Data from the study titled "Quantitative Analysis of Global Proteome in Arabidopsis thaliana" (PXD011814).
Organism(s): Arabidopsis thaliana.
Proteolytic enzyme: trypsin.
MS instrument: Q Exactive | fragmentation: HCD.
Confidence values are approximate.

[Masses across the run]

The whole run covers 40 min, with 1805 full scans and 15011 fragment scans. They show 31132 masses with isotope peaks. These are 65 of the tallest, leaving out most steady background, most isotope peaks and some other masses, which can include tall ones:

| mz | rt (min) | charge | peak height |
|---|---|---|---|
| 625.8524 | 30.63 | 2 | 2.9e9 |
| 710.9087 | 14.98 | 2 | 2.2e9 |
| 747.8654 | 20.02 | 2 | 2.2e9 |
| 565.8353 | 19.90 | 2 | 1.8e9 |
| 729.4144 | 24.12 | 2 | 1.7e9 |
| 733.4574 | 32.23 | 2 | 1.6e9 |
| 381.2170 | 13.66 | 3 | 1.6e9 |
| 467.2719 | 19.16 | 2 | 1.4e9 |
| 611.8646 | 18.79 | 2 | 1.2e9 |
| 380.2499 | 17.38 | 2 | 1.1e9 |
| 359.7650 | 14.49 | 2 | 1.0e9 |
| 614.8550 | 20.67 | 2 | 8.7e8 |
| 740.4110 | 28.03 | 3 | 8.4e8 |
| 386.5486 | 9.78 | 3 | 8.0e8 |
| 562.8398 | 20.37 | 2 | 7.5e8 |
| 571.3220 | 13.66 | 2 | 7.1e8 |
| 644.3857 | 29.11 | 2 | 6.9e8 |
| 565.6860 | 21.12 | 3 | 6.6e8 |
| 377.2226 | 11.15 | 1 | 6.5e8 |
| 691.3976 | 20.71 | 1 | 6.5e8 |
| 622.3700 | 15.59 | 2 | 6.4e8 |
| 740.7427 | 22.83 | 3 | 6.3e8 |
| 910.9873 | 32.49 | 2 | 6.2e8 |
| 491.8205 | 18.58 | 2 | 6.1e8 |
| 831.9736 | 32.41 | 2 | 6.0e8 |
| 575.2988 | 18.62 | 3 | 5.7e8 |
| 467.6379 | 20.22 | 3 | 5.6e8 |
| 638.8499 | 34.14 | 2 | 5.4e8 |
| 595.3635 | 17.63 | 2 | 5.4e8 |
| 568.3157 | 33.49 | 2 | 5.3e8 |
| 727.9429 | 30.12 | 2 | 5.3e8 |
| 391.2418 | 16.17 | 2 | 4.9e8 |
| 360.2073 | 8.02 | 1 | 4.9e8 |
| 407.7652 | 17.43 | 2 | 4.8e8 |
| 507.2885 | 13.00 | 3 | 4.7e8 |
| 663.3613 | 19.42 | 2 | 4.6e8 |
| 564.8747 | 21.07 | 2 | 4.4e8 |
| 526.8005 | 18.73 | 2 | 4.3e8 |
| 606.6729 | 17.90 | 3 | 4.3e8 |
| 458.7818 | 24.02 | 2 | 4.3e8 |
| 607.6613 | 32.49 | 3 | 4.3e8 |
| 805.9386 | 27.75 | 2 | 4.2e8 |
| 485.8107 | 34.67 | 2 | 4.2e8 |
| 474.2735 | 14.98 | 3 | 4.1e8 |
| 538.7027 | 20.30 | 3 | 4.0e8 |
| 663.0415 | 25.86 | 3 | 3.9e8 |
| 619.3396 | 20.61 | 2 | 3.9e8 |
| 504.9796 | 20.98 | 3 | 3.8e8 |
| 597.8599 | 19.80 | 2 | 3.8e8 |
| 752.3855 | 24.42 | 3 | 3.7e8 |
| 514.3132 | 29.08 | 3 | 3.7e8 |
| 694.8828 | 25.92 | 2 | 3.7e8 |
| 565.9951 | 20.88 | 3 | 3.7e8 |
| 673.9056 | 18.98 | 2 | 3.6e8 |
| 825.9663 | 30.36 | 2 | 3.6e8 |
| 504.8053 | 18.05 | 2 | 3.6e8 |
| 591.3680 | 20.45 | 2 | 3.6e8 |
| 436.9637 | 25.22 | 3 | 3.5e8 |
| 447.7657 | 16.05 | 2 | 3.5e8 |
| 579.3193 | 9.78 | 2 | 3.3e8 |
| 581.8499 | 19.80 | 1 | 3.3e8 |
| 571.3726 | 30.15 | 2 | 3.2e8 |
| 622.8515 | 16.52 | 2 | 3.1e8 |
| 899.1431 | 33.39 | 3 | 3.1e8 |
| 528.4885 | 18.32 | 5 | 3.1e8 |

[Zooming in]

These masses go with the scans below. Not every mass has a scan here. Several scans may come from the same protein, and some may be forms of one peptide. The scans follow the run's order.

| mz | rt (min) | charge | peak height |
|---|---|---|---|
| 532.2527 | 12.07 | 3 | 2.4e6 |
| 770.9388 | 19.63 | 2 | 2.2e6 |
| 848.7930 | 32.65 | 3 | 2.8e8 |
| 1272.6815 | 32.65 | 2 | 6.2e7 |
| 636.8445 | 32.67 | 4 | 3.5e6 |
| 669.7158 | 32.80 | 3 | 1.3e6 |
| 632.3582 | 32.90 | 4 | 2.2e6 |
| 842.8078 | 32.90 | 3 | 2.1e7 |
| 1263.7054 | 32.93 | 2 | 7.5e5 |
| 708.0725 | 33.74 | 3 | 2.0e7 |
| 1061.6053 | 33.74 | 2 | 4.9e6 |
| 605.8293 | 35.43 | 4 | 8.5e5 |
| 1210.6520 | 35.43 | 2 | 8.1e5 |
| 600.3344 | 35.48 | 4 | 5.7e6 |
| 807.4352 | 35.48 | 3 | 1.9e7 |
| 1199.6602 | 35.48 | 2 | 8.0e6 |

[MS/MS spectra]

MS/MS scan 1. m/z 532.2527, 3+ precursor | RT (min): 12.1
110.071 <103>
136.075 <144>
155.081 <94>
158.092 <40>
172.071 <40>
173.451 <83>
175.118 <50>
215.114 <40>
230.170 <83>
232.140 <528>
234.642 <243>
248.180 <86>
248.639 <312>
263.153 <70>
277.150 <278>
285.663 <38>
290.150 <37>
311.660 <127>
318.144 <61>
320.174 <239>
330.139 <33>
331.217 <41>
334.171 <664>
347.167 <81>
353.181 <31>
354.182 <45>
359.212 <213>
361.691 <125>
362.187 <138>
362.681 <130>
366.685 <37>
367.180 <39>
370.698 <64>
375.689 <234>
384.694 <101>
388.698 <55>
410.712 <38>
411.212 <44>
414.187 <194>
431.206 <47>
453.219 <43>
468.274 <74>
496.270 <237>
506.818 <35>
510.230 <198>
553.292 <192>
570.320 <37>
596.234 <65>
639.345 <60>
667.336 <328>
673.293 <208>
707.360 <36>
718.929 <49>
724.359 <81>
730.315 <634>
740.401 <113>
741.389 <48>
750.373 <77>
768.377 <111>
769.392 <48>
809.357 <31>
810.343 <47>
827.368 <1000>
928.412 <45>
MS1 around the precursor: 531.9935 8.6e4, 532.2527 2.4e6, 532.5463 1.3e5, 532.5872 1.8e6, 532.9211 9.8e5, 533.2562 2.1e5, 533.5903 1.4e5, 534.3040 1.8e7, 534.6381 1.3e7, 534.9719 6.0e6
Candidate: [TMT6plex]-EHGNTPGYYDGR, 99%
Source protein: Ribulose bisphosphate carboxylase small subunit 2B, chloroplastic (RBCS-2B, P10797) (or a close relative)
Marked peaks: 175.118 -> y1 | 232.140 -> y2 | 347.167 -> y3 | 510.230 -> y4 | 673.293 -> y5 | 730.315 -> y6 | 827.368 -> y7 | 414.187 -> y7++ | 928.412 -> y8 | 359.212 -> b1 | 496.270 -> b2 | 248.639 -> b2++ | 553.292 -> b3 | 277.150 -> b3++ | 667.336 -> b4 | 334.171 -> b4++ | 768.377 -> b5 | 384.694 -> b5++ | 158.092 -> y1-NH3 | 215.114 -> y2-NH3 | 330.139 -> y3-NH3 | 809.357 -> y7-H2O | 810.343 -> y7-NH3 | 750.373 -> b5-H2O | 375.689 -> b5-H2O++ | 453.219 -> b7-NH3++ | 331.217 -> a1 | 468.274 -> a2 | 639.345 -> a4 | 155.081 -> internal-PG | 172.071 -> internal-GN | 318.144 -> internal-PGY | 596.234 -> internal-PGYYD | 110.071 -> imm. H | 136.075 -> imm. Y | 230.170 -> cleaved tag

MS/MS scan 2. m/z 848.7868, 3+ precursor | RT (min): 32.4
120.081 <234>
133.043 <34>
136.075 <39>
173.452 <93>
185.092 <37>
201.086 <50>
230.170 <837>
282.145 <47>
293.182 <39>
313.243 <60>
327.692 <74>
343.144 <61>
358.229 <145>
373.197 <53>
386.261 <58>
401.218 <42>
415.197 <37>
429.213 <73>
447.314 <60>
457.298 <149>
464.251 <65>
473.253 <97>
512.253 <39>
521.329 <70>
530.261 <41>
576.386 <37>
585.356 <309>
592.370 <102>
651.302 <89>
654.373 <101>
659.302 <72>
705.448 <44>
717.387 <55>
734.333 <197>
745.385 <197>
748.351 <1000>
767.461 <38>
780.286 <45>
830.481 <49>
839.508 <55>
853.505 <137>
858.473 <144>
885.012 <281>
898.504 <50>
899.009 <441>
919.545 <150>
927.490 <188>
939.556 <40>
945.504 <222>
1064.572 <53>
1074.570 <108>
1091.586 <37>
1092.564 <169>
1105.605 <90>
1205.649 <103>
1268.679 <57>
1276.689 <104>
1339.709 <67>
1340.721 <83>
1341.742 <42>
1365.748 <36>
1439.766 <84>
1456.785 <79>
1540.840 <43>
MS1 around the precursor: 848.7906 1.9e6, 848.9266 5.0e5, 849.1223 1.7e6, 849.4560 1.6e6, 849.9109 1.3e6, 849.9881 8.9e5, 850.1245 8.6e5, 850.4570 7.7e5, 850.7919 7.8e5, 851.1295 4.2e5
Candidate: [TMT6plex]-QVQC[Carbamidomethyl]ISFIAYK[TMT6plex]PPSFTEA, 99%
Source protein: Ribulose bisphosphate carboxylase small subunit 2B, chloroplastic (RBCS-2B, P10797) (or a close relative)
Marked peaks: 651.302 -> y6 | 748.351 -> y7 | 1105.605 -> y8 | 1268.679 -> y9 | 1339.709 -> y10 | 358.229 -> b1 | 457.298 -> b2 | 585.356 -> b3 | 745.385 -> b4 | 858.473 -> b5 | 945.504 -> b6 | 1092.564 -> b7 | 1205.649 -> b8 | 1276.689 -> b9 | 1439.766 -> b10 | 899.009 -> b11++ | 201.086 -> y2-H2O | 927.490 -> b6-H2O | 1074.570 -> b7-H2O | 717.387 -> a4 | 1064.572 -> a7 | 185.092 -> internal-PS | 282.145 -> internal-PPS | 429.213 -> internal-PPSF | 521.329 -> internal-YK[TMT6plex] | 530.261 -> internal-PPSFT | 659.302 -> internal-PPSFTE | 705.448 -> internal-IAYK[TMT6plex] | 120.081 -> imm. F | 133.043 -> imm. C(cam) | 136.075 -> imm. Y | 230.170 -> cleaved tag | 1340.721 -> y10 M+1

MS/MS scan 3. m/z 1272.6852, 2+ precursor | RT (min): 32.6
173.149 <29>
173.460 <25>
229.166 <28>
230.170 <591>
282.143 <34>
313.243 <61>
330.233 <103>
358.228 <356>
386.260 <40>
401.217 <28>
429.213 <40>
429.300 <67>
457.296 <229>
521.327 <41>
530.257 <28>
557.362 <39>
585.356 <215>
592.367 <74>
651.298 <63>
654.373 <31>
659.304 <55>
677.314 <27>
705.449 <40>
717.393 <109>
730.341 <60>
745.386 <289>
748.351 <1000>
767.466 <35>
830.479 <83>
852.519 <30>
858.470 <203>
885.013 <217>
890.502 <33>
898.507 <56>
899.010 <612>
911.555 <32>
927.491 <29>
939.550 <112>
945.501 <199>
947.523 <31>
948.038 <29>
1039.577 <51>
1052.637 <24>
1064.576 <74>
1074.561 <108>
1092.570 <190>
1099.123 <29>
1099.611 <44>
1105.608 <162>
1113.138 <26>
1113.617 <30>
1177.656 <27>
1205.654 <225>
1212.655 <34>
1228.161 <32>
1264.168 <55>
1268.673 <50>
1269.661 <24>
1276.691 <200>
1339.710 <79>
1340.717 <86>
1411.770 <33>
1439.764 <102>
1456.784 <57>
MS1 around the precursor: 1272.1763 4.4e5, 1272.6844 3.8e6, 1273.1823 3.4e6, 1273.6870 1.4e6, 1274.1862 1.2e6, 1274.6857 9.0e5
The same neutral mass as scan 2, in a different charge state and at about the same time. The peaks in common include that scan's b9, b10, b11++, y6, y7, y8, y9 and y10.
Candidate: [TMT6plex]-QVQC[Carbamidomethyl]ISFIAYK[TMT6plex]PPSFTEA, 99%
Source protein: Ribulose bisphosphate carboxylase small subunit 2B, chloroplastic (RBCS-2B, P10797) (or a close relative)
Marked peaks: 651.298 -> y6 | 748.351 -> y7 | 1105.608 -> y8 | 1268.673 -> y9 | 1339.710 -> y10 | 358.228 -> b1 | 457.296 -> b2 | 585.356 -> b3 | 745.386 -> b4 | 858.470 -> b5 | 945.501 -> b6 | 1092.570 -> b7 | 1205.654 -> b8 | 1276.691 -> b9 | 1439.764 -> b10 | 899.010 -> b11++ | 1039.577 -> b14++ | 1228.161 -> b17++ | 730.341 -> y7-H2O | 927.491 -> b6-H2O | 1074.561 -> b7-H2O | 890.502 -> b11-NH3++ | 330.233 -> a1 | 429.300 -> a2 | 557.362 -> a3 | 717.393 -> a4 | 830.479 -> a5 | 1064.576 -> a7 | 1177.656 -> a8 | 1264.168 -> prec-NH3++ | 282.143 -> internal-PPS | 429.213 -> internal-PPSF | 521.327 -> internal-YK[TMT6plex] | 530.257 -> internal-PPSFT | 592.367 -> internal-AYK[TMT6plex] | 659.304 -> internal-PPSFTE | 705.449 -> internal-IAYK[TMT6plex] | 230.170 -> cleaved tag | 1340.717 -> y10 M+1

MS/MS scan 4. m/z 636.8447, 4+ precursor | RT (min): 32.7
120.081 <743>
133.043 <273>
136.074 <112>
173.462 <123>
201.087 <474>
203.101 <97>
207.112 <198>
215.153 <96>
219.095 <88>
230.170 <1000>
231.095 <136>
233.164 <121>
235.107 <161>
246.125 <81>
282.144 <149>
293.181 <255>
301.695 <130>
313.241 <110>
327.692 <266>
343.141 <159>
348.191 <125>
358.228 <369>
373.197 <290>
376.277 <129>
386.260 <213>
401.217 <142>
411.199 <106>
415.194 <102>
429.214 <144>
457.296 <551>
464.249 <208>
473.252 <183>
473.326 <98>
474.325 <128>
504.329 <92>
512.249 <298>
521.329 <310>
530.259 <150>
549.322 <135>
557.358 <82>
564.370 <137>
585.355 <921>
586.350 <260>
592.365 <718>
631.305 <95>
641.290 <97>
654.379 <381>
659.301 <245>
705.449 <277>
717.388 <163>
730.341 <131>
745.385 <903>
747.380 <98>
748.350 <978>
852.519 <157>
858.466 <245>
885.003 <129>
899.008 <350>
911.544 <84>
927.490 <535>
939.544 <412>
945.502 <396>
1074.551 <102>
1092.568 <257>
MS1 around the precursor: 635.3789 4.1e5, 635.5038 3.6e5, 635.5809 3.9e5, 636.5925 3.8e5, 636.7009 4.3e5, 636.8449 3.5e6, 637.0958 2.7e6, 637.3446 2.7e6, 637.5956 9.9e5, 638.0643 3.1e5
Same neutral mass as scan 3, at another charge and at about the same time. Recurring here: that scan's b2, b3, b4, b5, b6, b7, b11++ and y7.
Candidate: [TMT6plex]-QVQC[Carbamidomethyl]ISFIAYK[TMT6plex]PPSFTEA, 99%
Source protein: Ribulose bisphosphate carboxylase small subunit 2B, chloroplastic (RBCS-2B, P10797) (or a close relative)
Marked peaks: 219.095 -> y2 | 748.350 -> y7 | 358.228 -> b1 | 457.296 -> b2 | 585.355 -> b3 | 745.385 -> b4 | 858.466 -> b5 | 945.502 -> b6 | 1092.568 -> b7 | 899.008 -> b11++ | 201.087 -> y2-H2O | 730.341 -> y7-H2O | 927.490 -> b6-H2O | 1074.551 -> b7-H2O | 557.358 -> a3 | 717.388 -> a4 | 203.101 -> internal-TE-CO | 207.112 -> internal-SF-CO | 231.095 -> internal-TE | 235.107 -> internal-SF | 282.144 -> internal-PPS | 348.191 -> internal-ISF | 429.214 -> internal-PPSF | 521.329 -> internal-YK[TMT6plex] | 530.259 -> internal-PPSFT | 592.365 -> internal-AYK[TMT6plex] | 659.301 -> internal-PPSFTE | 705.449 -> internal-IAYK[TMT6plex] | 120.081 -> imm. F | 133.043 -> imm. C(cam) | 136.074 -> imm. Y | 230.170 -> cleaved tag

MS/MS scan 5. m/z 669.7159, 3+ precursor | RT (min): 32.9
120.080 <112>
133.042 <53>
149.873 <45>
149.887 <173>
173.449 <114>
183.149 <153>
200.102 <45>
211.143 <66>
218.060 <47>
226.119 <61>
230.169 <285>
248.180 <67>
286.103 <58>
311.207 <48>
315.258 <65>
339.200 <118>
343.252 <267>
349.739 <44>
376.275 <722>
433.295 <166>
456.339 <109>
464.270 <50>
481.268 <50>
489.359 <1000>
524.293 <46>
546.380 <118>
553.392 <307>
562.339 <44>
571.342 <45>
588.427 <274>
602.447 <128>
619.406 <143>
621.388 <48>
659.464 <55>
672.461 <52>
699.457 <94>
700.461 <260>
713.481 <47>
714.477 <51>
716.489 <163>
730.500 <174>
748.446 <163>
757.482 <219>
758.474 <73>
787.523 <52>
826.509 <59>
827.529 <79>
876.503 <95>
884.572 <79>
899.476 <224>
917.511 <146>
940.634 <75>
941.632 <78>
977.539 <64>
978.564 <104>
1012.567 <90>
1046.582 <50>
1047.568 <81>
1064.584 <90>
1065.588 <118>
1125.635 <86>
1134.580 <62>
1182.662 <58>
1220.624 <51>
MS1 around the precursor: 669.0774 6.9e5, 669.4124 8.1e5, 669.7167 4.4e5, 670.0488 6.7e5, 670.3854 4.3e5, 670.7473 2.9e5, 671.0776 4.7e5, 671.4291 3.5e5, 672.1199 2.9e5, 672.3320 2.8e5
Candidate: [TMT6plex]-LPLFGC[Carbamidomethyl]TDSAQVLK[TMT6plex], 99%
Source protein: Ribulose bisphosphate carboxylase small subunit 2B, chloroplastic (RBCS-2B, P10797) (or a close relative)
Marked peaks: 376.275 -> y1 | 489.359 -> y2 | 588.427 -> y3 | 716.489 -> y4 | 787.523 -> y5 | 343.252 -> b1 | 553.392 -> b3 | 700.461 -> b4 | 757.482 -> b5 | 917.511 -> b6 | 1220.624 -> b9 | 699.457 -> y4-NH3 | 315.258 -> a1 | 672.461 -> a4 | 183.149 -> internal-PL-CO | 200.102 -> internal-AQ | 211.143 -> internal-PL | 218.060 -> internal-GC[Carbamidomethyl] | 120.080 -> imm. F | 133.042 -> imm. C(cam) | 230.169 -> cleaved tag
Likely co-fragmented peptide: [TMT6plex]-ILYEQTSPIQILK[TMT6plex] [z=3] - 456.339 -> b2 | 602.447 -> y3 | 619.406 -> b3 | 730.500 -> y4 | 748.446 -> b4 | 876.503 -> b5 | 940.634 -> y6 | 1064.584 -> b7

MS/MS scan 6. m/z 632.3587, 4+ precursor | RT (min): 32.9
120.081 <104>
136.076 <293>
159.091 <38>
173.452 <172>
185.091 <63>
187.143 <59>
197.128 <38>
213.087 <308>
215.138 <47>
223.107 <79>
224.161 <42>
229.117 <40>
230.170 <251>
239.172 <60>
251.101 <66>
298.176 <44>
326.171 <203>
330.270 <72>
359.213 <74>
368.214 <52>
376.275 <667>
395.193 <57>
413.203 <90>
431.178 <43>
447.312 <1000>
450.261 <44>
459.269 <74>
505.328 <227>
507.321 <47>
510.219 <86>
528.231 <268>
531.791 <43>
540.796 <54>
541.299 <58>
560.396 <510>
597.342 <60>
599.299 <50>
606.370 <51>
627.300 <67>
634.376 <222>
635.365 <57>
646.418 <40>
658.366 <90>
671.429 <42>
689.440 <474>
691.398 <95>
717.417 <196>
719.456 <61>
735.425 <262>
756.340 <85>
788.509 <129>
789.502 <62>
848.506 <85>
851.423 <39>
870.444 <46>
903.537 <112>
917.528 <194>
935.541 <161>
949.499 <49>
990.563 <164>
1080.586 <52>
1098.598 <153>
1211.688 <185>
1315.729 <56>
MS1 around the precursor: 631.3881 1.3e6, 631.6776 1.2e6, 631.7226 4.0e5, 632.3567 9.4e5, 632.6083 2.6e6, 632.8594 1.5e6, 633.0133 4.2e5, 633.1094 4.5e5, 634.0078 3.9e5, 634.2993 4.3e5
Candidate: K[TMT6plex]FETLSYLPDLSDVELAK[TMT6plex], 98%
Source protein: Ribulose bisphosphate carboxylase small subunit 2B, chloroplastic (RBCS-2B, P10797) (or a close relative)
Marked peaks: 376.275 -> y1 | 447.312 -> y2 | 224.161 -> y2++ | 560.396 -> y3 | 689.440 -> y4 | 788.509 -> y5 | 903.537 -> y6 | 990.563 -> y7 | 1315.729 -> y10 | 658.366 -> y10++ | 505.328 -> b2 | 634.376 -> b3 | 735.425 -> b4 | 368.214 -> b4++ | 848.506 -> b5 | 935.541 -> b6 | 1098.598 -> b7 | 1211.688 -> b8 | 671.429 -> y4-H2O | 717.417 -> b4-H2O | 359.213 -> b4-H2O++ | 917.528 -> b6-H2O | 459.269 -> b6-H2O++ | 1080.586 -> b7-H2O | 540.796 -> b7-H2O++ | 541.299 -> b7-NH3++ | 597.342 -> b8-H2O++ | 330.270 -> a1 | 606.370 -> a3 | 185.091 -> internal-PD-CO | 187.143 -> internal-TL-CO | 197.128 -> internal-TL-H2O | 213.087 -> internal-PD | 215.138 -> internal-TL | 223.107 -> internal-SY-CO | 229.117 -> internal-DL | 251.101 -> internal-SY | 326.171 -> internal-LPD | 413.203 -> internal-PDLS | 431.178 -> internal-DLSD | 528.231 -> internal-PDLSD | 627.300 -> internal-PDLSDV | 120.081 -> imm. F | 136.076 -> imm. Y | 230.170 -> cleaved tag

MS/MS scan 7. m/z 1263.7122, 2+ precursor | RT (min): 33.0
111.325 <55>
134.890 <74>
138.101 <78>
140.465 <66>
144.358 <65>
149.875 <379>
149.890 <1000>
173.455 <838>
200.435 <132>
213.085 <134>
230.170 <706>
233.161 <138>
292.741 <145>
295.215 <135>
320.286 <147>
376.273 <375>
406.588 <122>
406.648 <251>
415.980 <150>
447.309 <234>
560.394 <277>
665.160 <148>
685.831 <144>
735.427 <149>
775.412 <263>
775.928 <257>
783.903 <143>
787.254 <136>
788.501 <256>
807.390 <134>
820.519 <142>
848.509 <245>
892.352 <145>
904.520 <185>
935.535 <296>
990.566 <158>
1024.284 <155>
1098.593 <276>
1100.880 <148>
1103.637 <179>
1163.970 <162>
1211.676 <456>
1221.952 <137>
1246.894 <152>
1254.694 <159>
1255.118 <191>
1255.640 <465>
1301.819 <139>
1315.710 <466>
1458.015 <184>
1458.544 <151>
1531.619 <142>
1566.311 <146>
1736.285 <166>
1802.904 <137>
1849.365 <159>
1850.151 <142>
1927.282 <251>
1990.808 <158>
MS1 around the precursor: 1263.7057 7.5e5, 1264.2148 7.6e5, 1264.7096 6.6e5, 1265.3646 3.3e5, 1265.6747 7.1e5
The same neutral mass as scan 6, at another charge and at about the same time. Recurring here: that scan's b7, b8, y1, y2, y3, y5, y7 and y10.
Candidate: K[TMT6plex]FETLSYLPDLSDVELAK[TMT6plex], 70%; or [TMT6plex]-KFETLSYLPDLSDVELAK[TMT6plex], 25%
Localization is not certain.
Source protein: Ribulose bisphosphate carboxylase small subunit 2B, chloroplastic (RBCS-2B, P10797) (or a close relative)
Marked peaks under the best match: 376.273 -> y1 | 447.309 -> y2 | 560.394 -> y3 | 788.501 -> y5 | 990.566 -> y7 | 1103.637 -> y8 | 1315.710 -> y10 | 735.427 -> b4 | 848.509 -> b5 | 935.535 -> b6 | 1098.593 -> b7 | 1211.676 -> b8 | 1254.694 -> prec-H2O++ | 230.170 -> cleaved tag

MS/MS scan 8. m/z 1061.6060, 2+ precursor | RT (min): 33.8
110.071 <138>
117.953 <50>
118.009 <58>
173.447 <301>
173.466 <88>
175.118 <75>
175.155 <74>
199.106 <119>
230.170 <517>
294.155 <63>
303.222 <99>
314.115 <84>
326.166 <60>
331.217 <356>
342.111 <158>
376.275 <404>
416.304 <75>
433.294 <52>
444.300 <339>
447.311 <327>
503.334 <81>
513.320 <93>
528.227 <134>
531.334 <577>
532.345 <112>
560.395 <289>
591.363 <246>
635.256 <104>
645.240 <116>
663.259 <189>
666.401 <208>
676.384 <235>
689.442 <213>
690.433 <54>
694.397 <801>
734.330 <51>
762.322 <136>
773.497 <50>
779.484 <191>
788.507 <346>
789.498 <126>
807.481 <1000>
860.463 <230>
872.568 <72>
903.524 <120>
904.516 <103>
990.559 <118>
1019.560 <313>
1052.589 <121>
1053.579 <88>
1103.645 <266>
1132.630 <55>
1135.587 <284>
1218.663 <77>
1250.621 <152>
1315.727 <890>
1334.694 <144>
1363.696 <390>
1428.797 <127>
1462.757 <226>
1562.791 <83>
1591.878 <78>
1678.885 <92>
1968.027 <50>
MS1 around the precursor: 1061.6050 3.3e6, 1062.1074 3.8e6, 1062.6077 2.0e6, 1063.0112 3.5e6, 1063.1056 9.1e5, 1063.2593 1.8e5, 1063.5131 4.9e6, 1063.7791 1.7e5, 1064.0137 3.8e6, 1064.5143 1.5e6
Relative to scan 6, the neutral mass is about 404.21 Da lighter. Shared peaks include that scan's y1, y2, y3, y4, y5, y6, y7 and y10. Moved by the same mass: scan 6's b4 to 331.217 (b1 here), b5 to 444.300 (b2 here), b6 to 531.334 (b3 here), b7 to 694.397 (b4 here), b8 to 807.481 (b5 here).
Candidate: [TMT6plex]-TLSYLPDLSDVELAK[TMT6plex], 99%
Source protein: Ribulose bisphosphate carboxylase small subunit 2B, chloroplastic (RBCS-2B, P10797) (or a close relative)
Marked peaks: 376.275 -> y1 | 447.311 -> y2 | 560.395 -> y3 | 689.442 -> y4 | 788.507 -> y5 | 903.524 -> y6 | 990.559 -> y7 | 1103.645 -> y8 | 1218.663 -> y9 | 1315.727 -> y10 | 1428.797 -> y11 | 1591.878 -> y12 | 1678.885 -> y13 | 331.217 -> b1 | 444.300 -> b2 | 531.334 -> b3 | 694.397 -> b4 | 807.481 -> b5 | 1019.560 -> b7 | 1132.630 -> b8 | 1334.694 -> b10 | 1562.791 -> b12 | 513.320 -> b3-H2O | 676.384 -> b4-H2O | 303.222 -> a1 | 416.304 -> a2 | 503.334 -> a3 | 666.401 -> a4 | 779.484 -> a5 | 1052.589 -> prec-H2O++ | 528.227 -> internal-PDLSD | 230.170 -> cleaved tag

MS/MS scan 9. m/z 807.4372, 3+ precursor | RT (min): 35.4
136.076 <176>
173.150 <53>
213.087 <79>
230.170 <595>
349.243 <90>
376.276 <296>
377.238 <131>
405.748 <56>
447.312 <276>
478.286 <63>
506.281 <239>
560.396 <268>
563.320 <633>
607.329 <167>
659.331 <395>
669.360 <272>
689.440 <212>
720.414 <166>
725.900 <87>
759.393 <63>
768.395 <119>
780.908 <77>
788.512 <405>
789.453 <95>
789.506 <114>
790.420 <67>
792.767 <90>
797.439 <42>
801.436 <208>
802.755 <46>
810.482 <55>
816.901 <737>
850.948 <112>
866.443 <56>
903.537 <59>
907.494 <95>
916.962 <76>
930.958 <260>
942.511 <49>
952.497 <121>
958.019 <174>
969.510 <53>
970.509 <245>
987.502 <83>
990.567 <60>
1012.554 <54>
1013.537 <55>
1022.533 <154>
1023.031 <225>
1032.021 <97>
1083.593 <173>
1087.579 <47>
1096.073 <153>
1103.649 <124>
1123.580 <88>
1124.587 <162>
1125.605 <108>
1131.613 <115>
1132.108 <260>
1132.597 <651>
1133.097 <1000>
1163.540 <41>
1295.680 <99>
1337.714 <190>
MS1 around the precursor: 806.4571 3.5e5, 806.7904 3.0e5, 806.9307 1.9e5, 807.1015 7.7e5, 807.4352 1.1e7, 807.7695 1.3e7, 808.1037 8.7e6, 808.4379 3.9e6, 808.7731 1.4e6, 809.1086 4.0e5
Compared with scan 6, this peptide measures about 106.12 Da lighter. Recurring here: scan 6's y1, y2, y3, y4, y5, y6 and y7.
Candidate: [TMT6plex]-FETLSYLPDLSDVELAK[TMT6plex], carrying a sodium ion in place of a proton (+21.982 Da) at an undetermined site, 90%
Source protein: Ribulose bisphosphate carboxylase small subunit 2B, chloroplastic (RBCS-2B, P10797) (or a close relative)
Marked peaks: 376.276 -> y1 | 447.312 -> y2 | 560.396 -> y3 | 689.440 -> y4 | 788.512 -> y5 | 903.537 -> y6 | 990.567 -> y7 | 1103.649 -> y8 | 1337.714 -> y10 | 669.360 -> y10++ | 725.900 -> y11++ | 850.948 -> y13++ | 907.494 -> y14++ | 958.019 -> y15++ | 1022.533 -> y16++ | 377.238 -> b1 | 506.281 -> b2 | 607.329 -> b3 | 720.414 -> b4 | 970.509 -> b6 | 1083.593 -> b7 | 1013.537 -> y16-H2O++ | 952.497 -> b6-H2O | 349.243 -> a1 | 478.286 -> a2 | 942.511 -> a6 | 801.436 -> prec-H2O+++ | 136.076 -> imm. Y | 230.170 -> cleaved tag | 1023.031 -> y16++ M+1

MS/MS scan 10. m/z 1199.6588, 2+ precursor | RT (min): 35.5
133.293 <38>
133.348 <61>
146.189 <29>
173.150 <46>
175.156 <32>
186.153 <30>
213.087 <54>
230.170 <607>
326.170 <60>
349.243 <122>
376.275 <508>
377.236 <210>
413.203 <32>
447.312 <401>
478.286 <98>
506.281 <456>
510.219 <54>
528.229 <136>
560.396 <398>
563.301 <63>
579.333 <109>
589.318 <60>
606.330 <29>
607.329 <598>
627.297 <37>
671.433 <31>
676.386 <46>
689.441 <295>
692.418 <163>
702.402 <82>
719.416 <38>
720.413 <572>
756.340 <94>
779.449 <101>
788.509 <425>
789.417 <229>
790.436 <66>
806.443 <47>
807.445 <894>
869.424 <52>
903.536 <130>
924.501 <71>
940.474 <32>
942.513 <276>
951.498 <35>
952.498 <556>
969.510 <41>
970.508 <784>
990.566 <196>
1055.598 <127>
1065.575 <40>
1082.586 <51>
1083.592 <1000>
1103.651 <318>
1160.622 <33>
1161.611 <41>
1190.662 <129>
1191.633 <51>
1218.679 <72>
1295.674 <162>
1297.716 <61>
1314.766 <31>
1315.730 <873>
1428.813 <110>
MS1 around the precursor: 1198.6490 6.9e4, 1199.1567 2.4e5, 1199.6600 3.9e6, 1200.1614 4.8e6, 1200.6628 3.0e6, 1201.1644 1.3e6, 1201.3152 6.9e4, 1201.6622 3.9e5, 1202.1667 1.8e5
Relative to scan 9, this peptide measures about 21.99 Da lighter. Recurring here: that scan's y1, y2, y3, y4, y5, y6, y7 and y8. Shifted by that mass: scan 9's y10 to 1315.730.
Candidate: [TMT6plex]-FETLSYLPDLSDVELAK[TMT6plex], 99%
Source protein: Ribulose bisphosphate carboxylase small subunit 2B, chloroplastic (RBCS-2B, P10797) (or a close relative)
Marked peaks: 376.275 -> y1 | 447.312 -> y2 | 560.396 -> y3 | 689.441 -> y4 | 788.509 -> y5 | 903.536 -> y6 | 990.566 -> y7 | 1103.651 -> y8 | 1218.679 -> y9 | 1315.730 -> y10 | 1428.813 -> y11 | 377.236 -> b1 | 506.281 -> b2 | 607.329 -> b3 | 720.413 -> b4 | 807.445 -> b5 | 970.508 -> b6 | 1083.592 -> b7 | 1295.674 -> b9 | 671.433 -> y4-H2O | 1297.716 -> y10-H2O | 589.318 -> b3-H2O | 702.402 -> b4-H2O | 952.498 -> b6-H2O | 1065.575 -> b7-H2O | 349.243 -> a1 | 478.286 -> a2 | 579.333 -> a3 | 692.418 -> a4 | 779.449 -> a5 | 942.513 -> a6 | 1055.598 -> a7 | 1190.662 -> prec-H2O++ | 213.087 -> internal-PD | 326.170 -> internal-LPD | 413.203 -> internal-PDLS | 528.229 -> internal-PDLSD | 627.297 -> internal-PDLSDV | 230.170 -> cleaved tag

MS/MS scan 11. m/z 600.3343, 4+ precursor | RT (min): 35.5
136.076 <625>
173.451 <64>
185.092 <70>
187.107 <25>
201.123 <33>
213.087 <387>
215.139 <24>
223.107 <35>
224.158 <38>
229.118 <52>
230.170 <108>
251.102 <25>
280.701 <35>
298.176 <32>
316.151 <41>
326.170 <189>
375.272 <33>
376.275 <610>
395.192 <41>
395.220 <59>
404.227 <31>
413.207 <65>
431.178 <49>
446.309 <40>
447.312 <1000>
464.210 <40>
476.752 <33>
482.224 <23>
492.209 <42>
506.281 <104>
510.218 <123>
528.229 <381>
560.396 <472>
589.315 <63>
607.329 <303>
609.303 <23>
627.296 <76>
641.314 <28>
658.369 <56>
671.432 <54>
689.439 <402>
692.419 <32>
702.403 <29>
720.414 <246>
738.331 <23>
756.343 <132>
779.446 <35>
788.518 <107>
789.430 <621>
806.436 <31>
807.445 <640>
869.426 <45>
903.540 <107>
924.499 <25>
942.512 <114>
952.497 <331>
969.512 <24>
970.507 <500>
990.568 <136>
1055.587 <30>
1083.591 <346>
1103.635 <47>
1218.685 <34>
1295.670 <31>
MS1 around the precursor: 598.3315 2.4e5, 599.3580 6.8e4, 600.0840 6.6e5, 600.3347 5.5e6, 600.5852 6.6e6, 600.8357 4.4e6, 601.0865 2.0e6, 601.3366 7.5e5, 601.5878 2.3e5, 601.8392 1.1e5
Same neutral mass as scan 10, at another charge and at about the same time. Shared peaks include scan 10's b9, y1, y2, y3, y4, y6, y7 and y9.
Candidate: [TMT6plex]-FETLSYLPDLSDVELAK[TMT6plex], 99%
Source protein: Ribulose bisphosphate carboxylase small subunit 2B, chloroplastic (RBCS-2B, P10797) (or a close relative)
Marked peaks: 376.275 -> y1 | 447.312 -> y2 | 224.158 -> y2++ | 560.396 -> y3 | 280.701 -> y3++ | 689.439 -> y4 | 903.540 -> y6 | 990.568 -> y7 | 1218.685 -> y9 | 658.369 -> y10++ | 506.281 -> b2 | 607.329 -> b3 | 720.414 -> b4 | 807.445 -> b5 | 970.507 -> b6 | 1083.591 -> b7 | 1295.670 -> b9 | 671.432 -> y4-H2O | 589.315 -> b3-H2O | 702.403 -> b4-H2O | 789.430 -> b5-H2O | 952.497 -> b6-H2O | 692.419 -> a4 | 779.446 -> a5 | 942.512 -> a6 | 185.092 -> internal-PD-CO | 201.123 -> internal-LS | 213.087 -> internal-PD | 215.139 -> internal-TL | 223.107 -> internal-SY-CO | 229.118 -> internal-DL | 251.102 -> internal-SY | 316.151 -> internal-DLS | 326.170 -> internal-LPD | 431.178 -> internal-DLSD | 528.229 -> internal-PDLSD | 627.296 -> internal-PDLSDV | 136.076 -> imm. Y | 230.170 -> cleaved tag

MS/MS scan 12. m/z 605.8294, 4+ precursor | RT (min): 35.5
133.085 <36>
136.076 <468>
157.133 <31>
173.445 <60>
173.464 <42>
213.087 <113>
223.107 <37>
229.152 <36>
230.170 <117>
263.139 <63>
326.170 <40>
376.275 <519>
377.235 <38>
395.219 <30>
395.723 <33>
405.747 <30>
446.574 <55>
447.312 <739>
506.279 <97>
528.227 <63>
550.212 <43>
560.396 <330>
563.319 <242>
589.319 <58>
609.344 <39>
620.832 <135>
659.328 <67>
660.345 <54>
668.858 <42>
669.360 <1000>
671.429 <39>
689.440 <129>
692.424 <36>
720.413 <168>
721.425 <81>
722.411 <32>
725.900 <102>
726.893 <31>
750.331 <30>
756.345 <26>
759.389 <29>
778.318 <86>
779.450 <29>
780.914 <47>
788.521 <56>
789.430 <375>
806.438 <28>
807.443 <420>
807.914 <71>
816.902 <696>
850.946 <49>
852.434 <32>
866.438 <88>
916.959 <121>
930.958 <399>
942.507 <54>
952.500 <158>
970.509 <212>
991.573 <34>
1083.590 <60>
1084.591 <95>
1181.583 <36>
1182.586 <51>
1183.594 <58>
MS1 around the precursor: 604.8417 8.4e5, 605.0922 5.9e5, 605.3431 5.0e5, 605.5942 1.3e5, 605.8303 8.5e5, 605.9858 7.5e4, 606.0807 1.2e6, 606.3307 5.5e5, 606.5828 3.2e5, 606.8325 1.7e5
Same neutral mass and time as scan 9, whose b7, y2, y3, y4, y5, y10++, y11++ and y13++ are here too. So this is probably the same peptide, though this scan can't settle it alone.
Candidate: unidentified

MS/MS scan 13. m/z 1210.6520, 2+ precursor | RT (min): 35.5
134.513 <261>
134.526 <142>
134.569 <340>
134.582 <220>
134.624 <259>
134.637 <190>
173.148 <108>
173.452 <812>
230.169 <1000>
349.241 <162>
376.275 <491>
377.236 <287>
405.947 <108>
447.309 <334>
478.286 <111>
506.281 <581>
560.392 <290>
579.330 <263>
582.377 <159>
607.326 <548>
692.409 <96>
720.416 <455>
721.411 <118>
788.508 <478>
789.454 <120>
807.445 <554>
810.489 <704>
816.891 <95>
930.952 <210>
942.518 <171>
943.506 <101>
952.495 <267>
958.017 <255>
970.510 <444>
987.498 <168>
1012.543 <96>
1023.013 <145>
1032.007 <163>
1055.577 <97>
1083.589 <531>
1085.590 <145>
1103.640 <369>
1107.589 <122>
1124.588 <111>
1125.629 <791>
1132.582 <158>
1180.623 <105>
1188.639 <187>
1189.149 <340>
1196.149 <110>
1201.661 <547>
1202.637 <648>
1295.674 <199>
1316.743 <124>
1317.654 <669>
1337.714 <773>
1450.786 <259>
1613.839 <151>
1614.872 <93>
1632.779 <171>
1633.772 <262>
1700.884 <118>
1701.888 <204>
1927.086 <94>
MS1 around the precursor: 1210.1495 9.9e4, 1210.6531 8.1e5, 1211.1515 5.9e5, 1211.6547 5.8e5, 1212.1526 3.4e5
The same neutral mass as scan 9, in a different charge state and at about the same time. A modification may sit on another residue here, which would move the fragments between the two sites. Recurring here: that scan's b6, b7, y1, y2, y3, y5, y10 and y15++.
Candidate: [TMT6plex]-FETLSYLPDLSDVELAK[TMT6plex] with a sodium ion in place of a proton (+21.982 Da); the site is not settled, 90%
Source protein: Ribulose bisphosphate carboxylase small subunit 2B, chloroplastic (RBCS-2B, P10797) (or a close relative)
Marked peaks: 376.275 -> y1 | 447.309 -> y2 | 560.392 -> y3 | 788.508 -> y5 | 1012.543 -> y7 | 1125.629 -> y8 | 1337.714 -> y10 | 1450.786 -> y11 | 1613.839 -> y12 | 1700.884 -> y13 | 958.017 -> y15++ | 377.236 -> b1 | 506.281 -> b2 | 607.326 -> b3 | 720.416 -> b4 | 807.445 -> b5 | 970.510 -> b6 | 1083.589 -> b7 | 1180.623 -> b8 | 1295.674 -> b9 | 1632.779 -> b12 | 952.495 -> b6-H2O | 349.241 -> a1 | 478.286 -> a2 | 579.330 -> a3 | 1201.661 -> prec-H2O++ | 230.169 -> cleaved tag | 1633.772 -> b12 M+1 | 1701.888 -> y13 M+1

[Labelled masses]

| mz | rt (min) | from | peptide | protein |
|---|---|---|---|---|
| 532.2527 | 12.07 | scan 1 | [TMT6plex]-EHGNTPGYYDGR | RBCS-2B (or a close relative) |
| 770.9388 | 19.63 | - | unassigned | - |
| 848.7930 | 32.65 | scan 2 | [TMT6plex]-QVQC[Carbamidomethyl]ISFIAYK[TMT6plex]PPSFTEA | RBCS-2B (or a close relative) |
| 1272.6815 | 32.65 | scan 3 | [TMT6plex]-QVQC[Carbamidomethyl]ISFIAYK[TMT6plex]PPSFTEA | RBCS-2B (or a close relative) |
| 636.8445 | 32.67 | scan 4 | [TMT6plex]-QVQC[Carbamidomethyl]ISFIAYK[TMT6plex]PPSFTEA | RBCS-2B (or a close relative) |
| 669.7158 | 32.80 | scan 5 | [TMT6plex]-LPLFGC[Carbamidomethyl]TDSAQVLK[TMT6plex] | RBCS-2B (or a close relative) |
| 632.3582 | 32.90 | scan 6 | K[TMT6plex]FETLSYLPDLSDVELAK[TMT6plex] | RBCS-2B (or a close relative) |
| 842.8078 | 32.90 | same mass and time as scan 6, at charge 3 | K[TMT6plex]FETLSYLPDLSDVELAK[TMT6plex] | RBCS-2B (or a close relative) |
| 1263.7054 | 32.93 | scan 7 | K[TMT6plex]FETLSYLPDLSDVELAK[TMT6plex] (site uncertain) | RBCS-2B (or a close relative) |
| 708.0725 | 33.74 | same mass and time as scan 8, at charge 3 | [TMT6plex]-TLSYLPDLSDVELAK[TMT6plex] | RBCS-2B (or a close relative) |
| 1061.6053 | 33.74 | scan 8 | [TMT6plex]-TLSYLPDLSDVELAK[TMT6plex] | RBCS-2B (or a close relative) |
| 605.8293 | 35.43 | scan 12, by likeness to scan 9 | [TMT6plex]-FETLSYLPDLSDVELAK[TMT6plex] + a sodium ion in place of a proton (+21.982 Da) (site open) | RBCS-2B (or a close relative) |
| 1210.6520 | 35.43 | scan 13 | [TMT6plex]-FETLSYLPDLSDVELAK[TMT6plex] + a sodium ion in place of a proton (+21.982 Da) (site open) | RBCS-2B (or a close relative) |
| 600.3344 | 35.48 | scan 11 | [TMT6plex]-FETLSYLPDLSDVELAK[TMT6plex] | RBCS-2B (or a close relative) |
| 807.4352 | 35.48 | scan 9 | [TMT6plex]-FETLSYLPDLSDVELAK[TMT6plex] + a sodium ion in place of a proton (+21.982 Da) (site open) | RBCS-2B (or a close relative) |
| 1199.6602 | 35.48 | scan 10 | [TMT6plex]-FETLSYLPDLSDVELAK[TMT6plex] | RBCS-2B (or a close relative) |

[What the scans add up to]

- Scans 1, 2, 3, 4, 5, 6, 7, 8, 9, 10, 11 and 13: 6 peptides of Ribulose bisphosphate carboxylase small subunit 2B, chloroplastic (RBCS-2B, P10797). These scans cover residues 66-83, 109-120, 127-140 and 164-181 of its 181 residues. Each could also come from a close relative.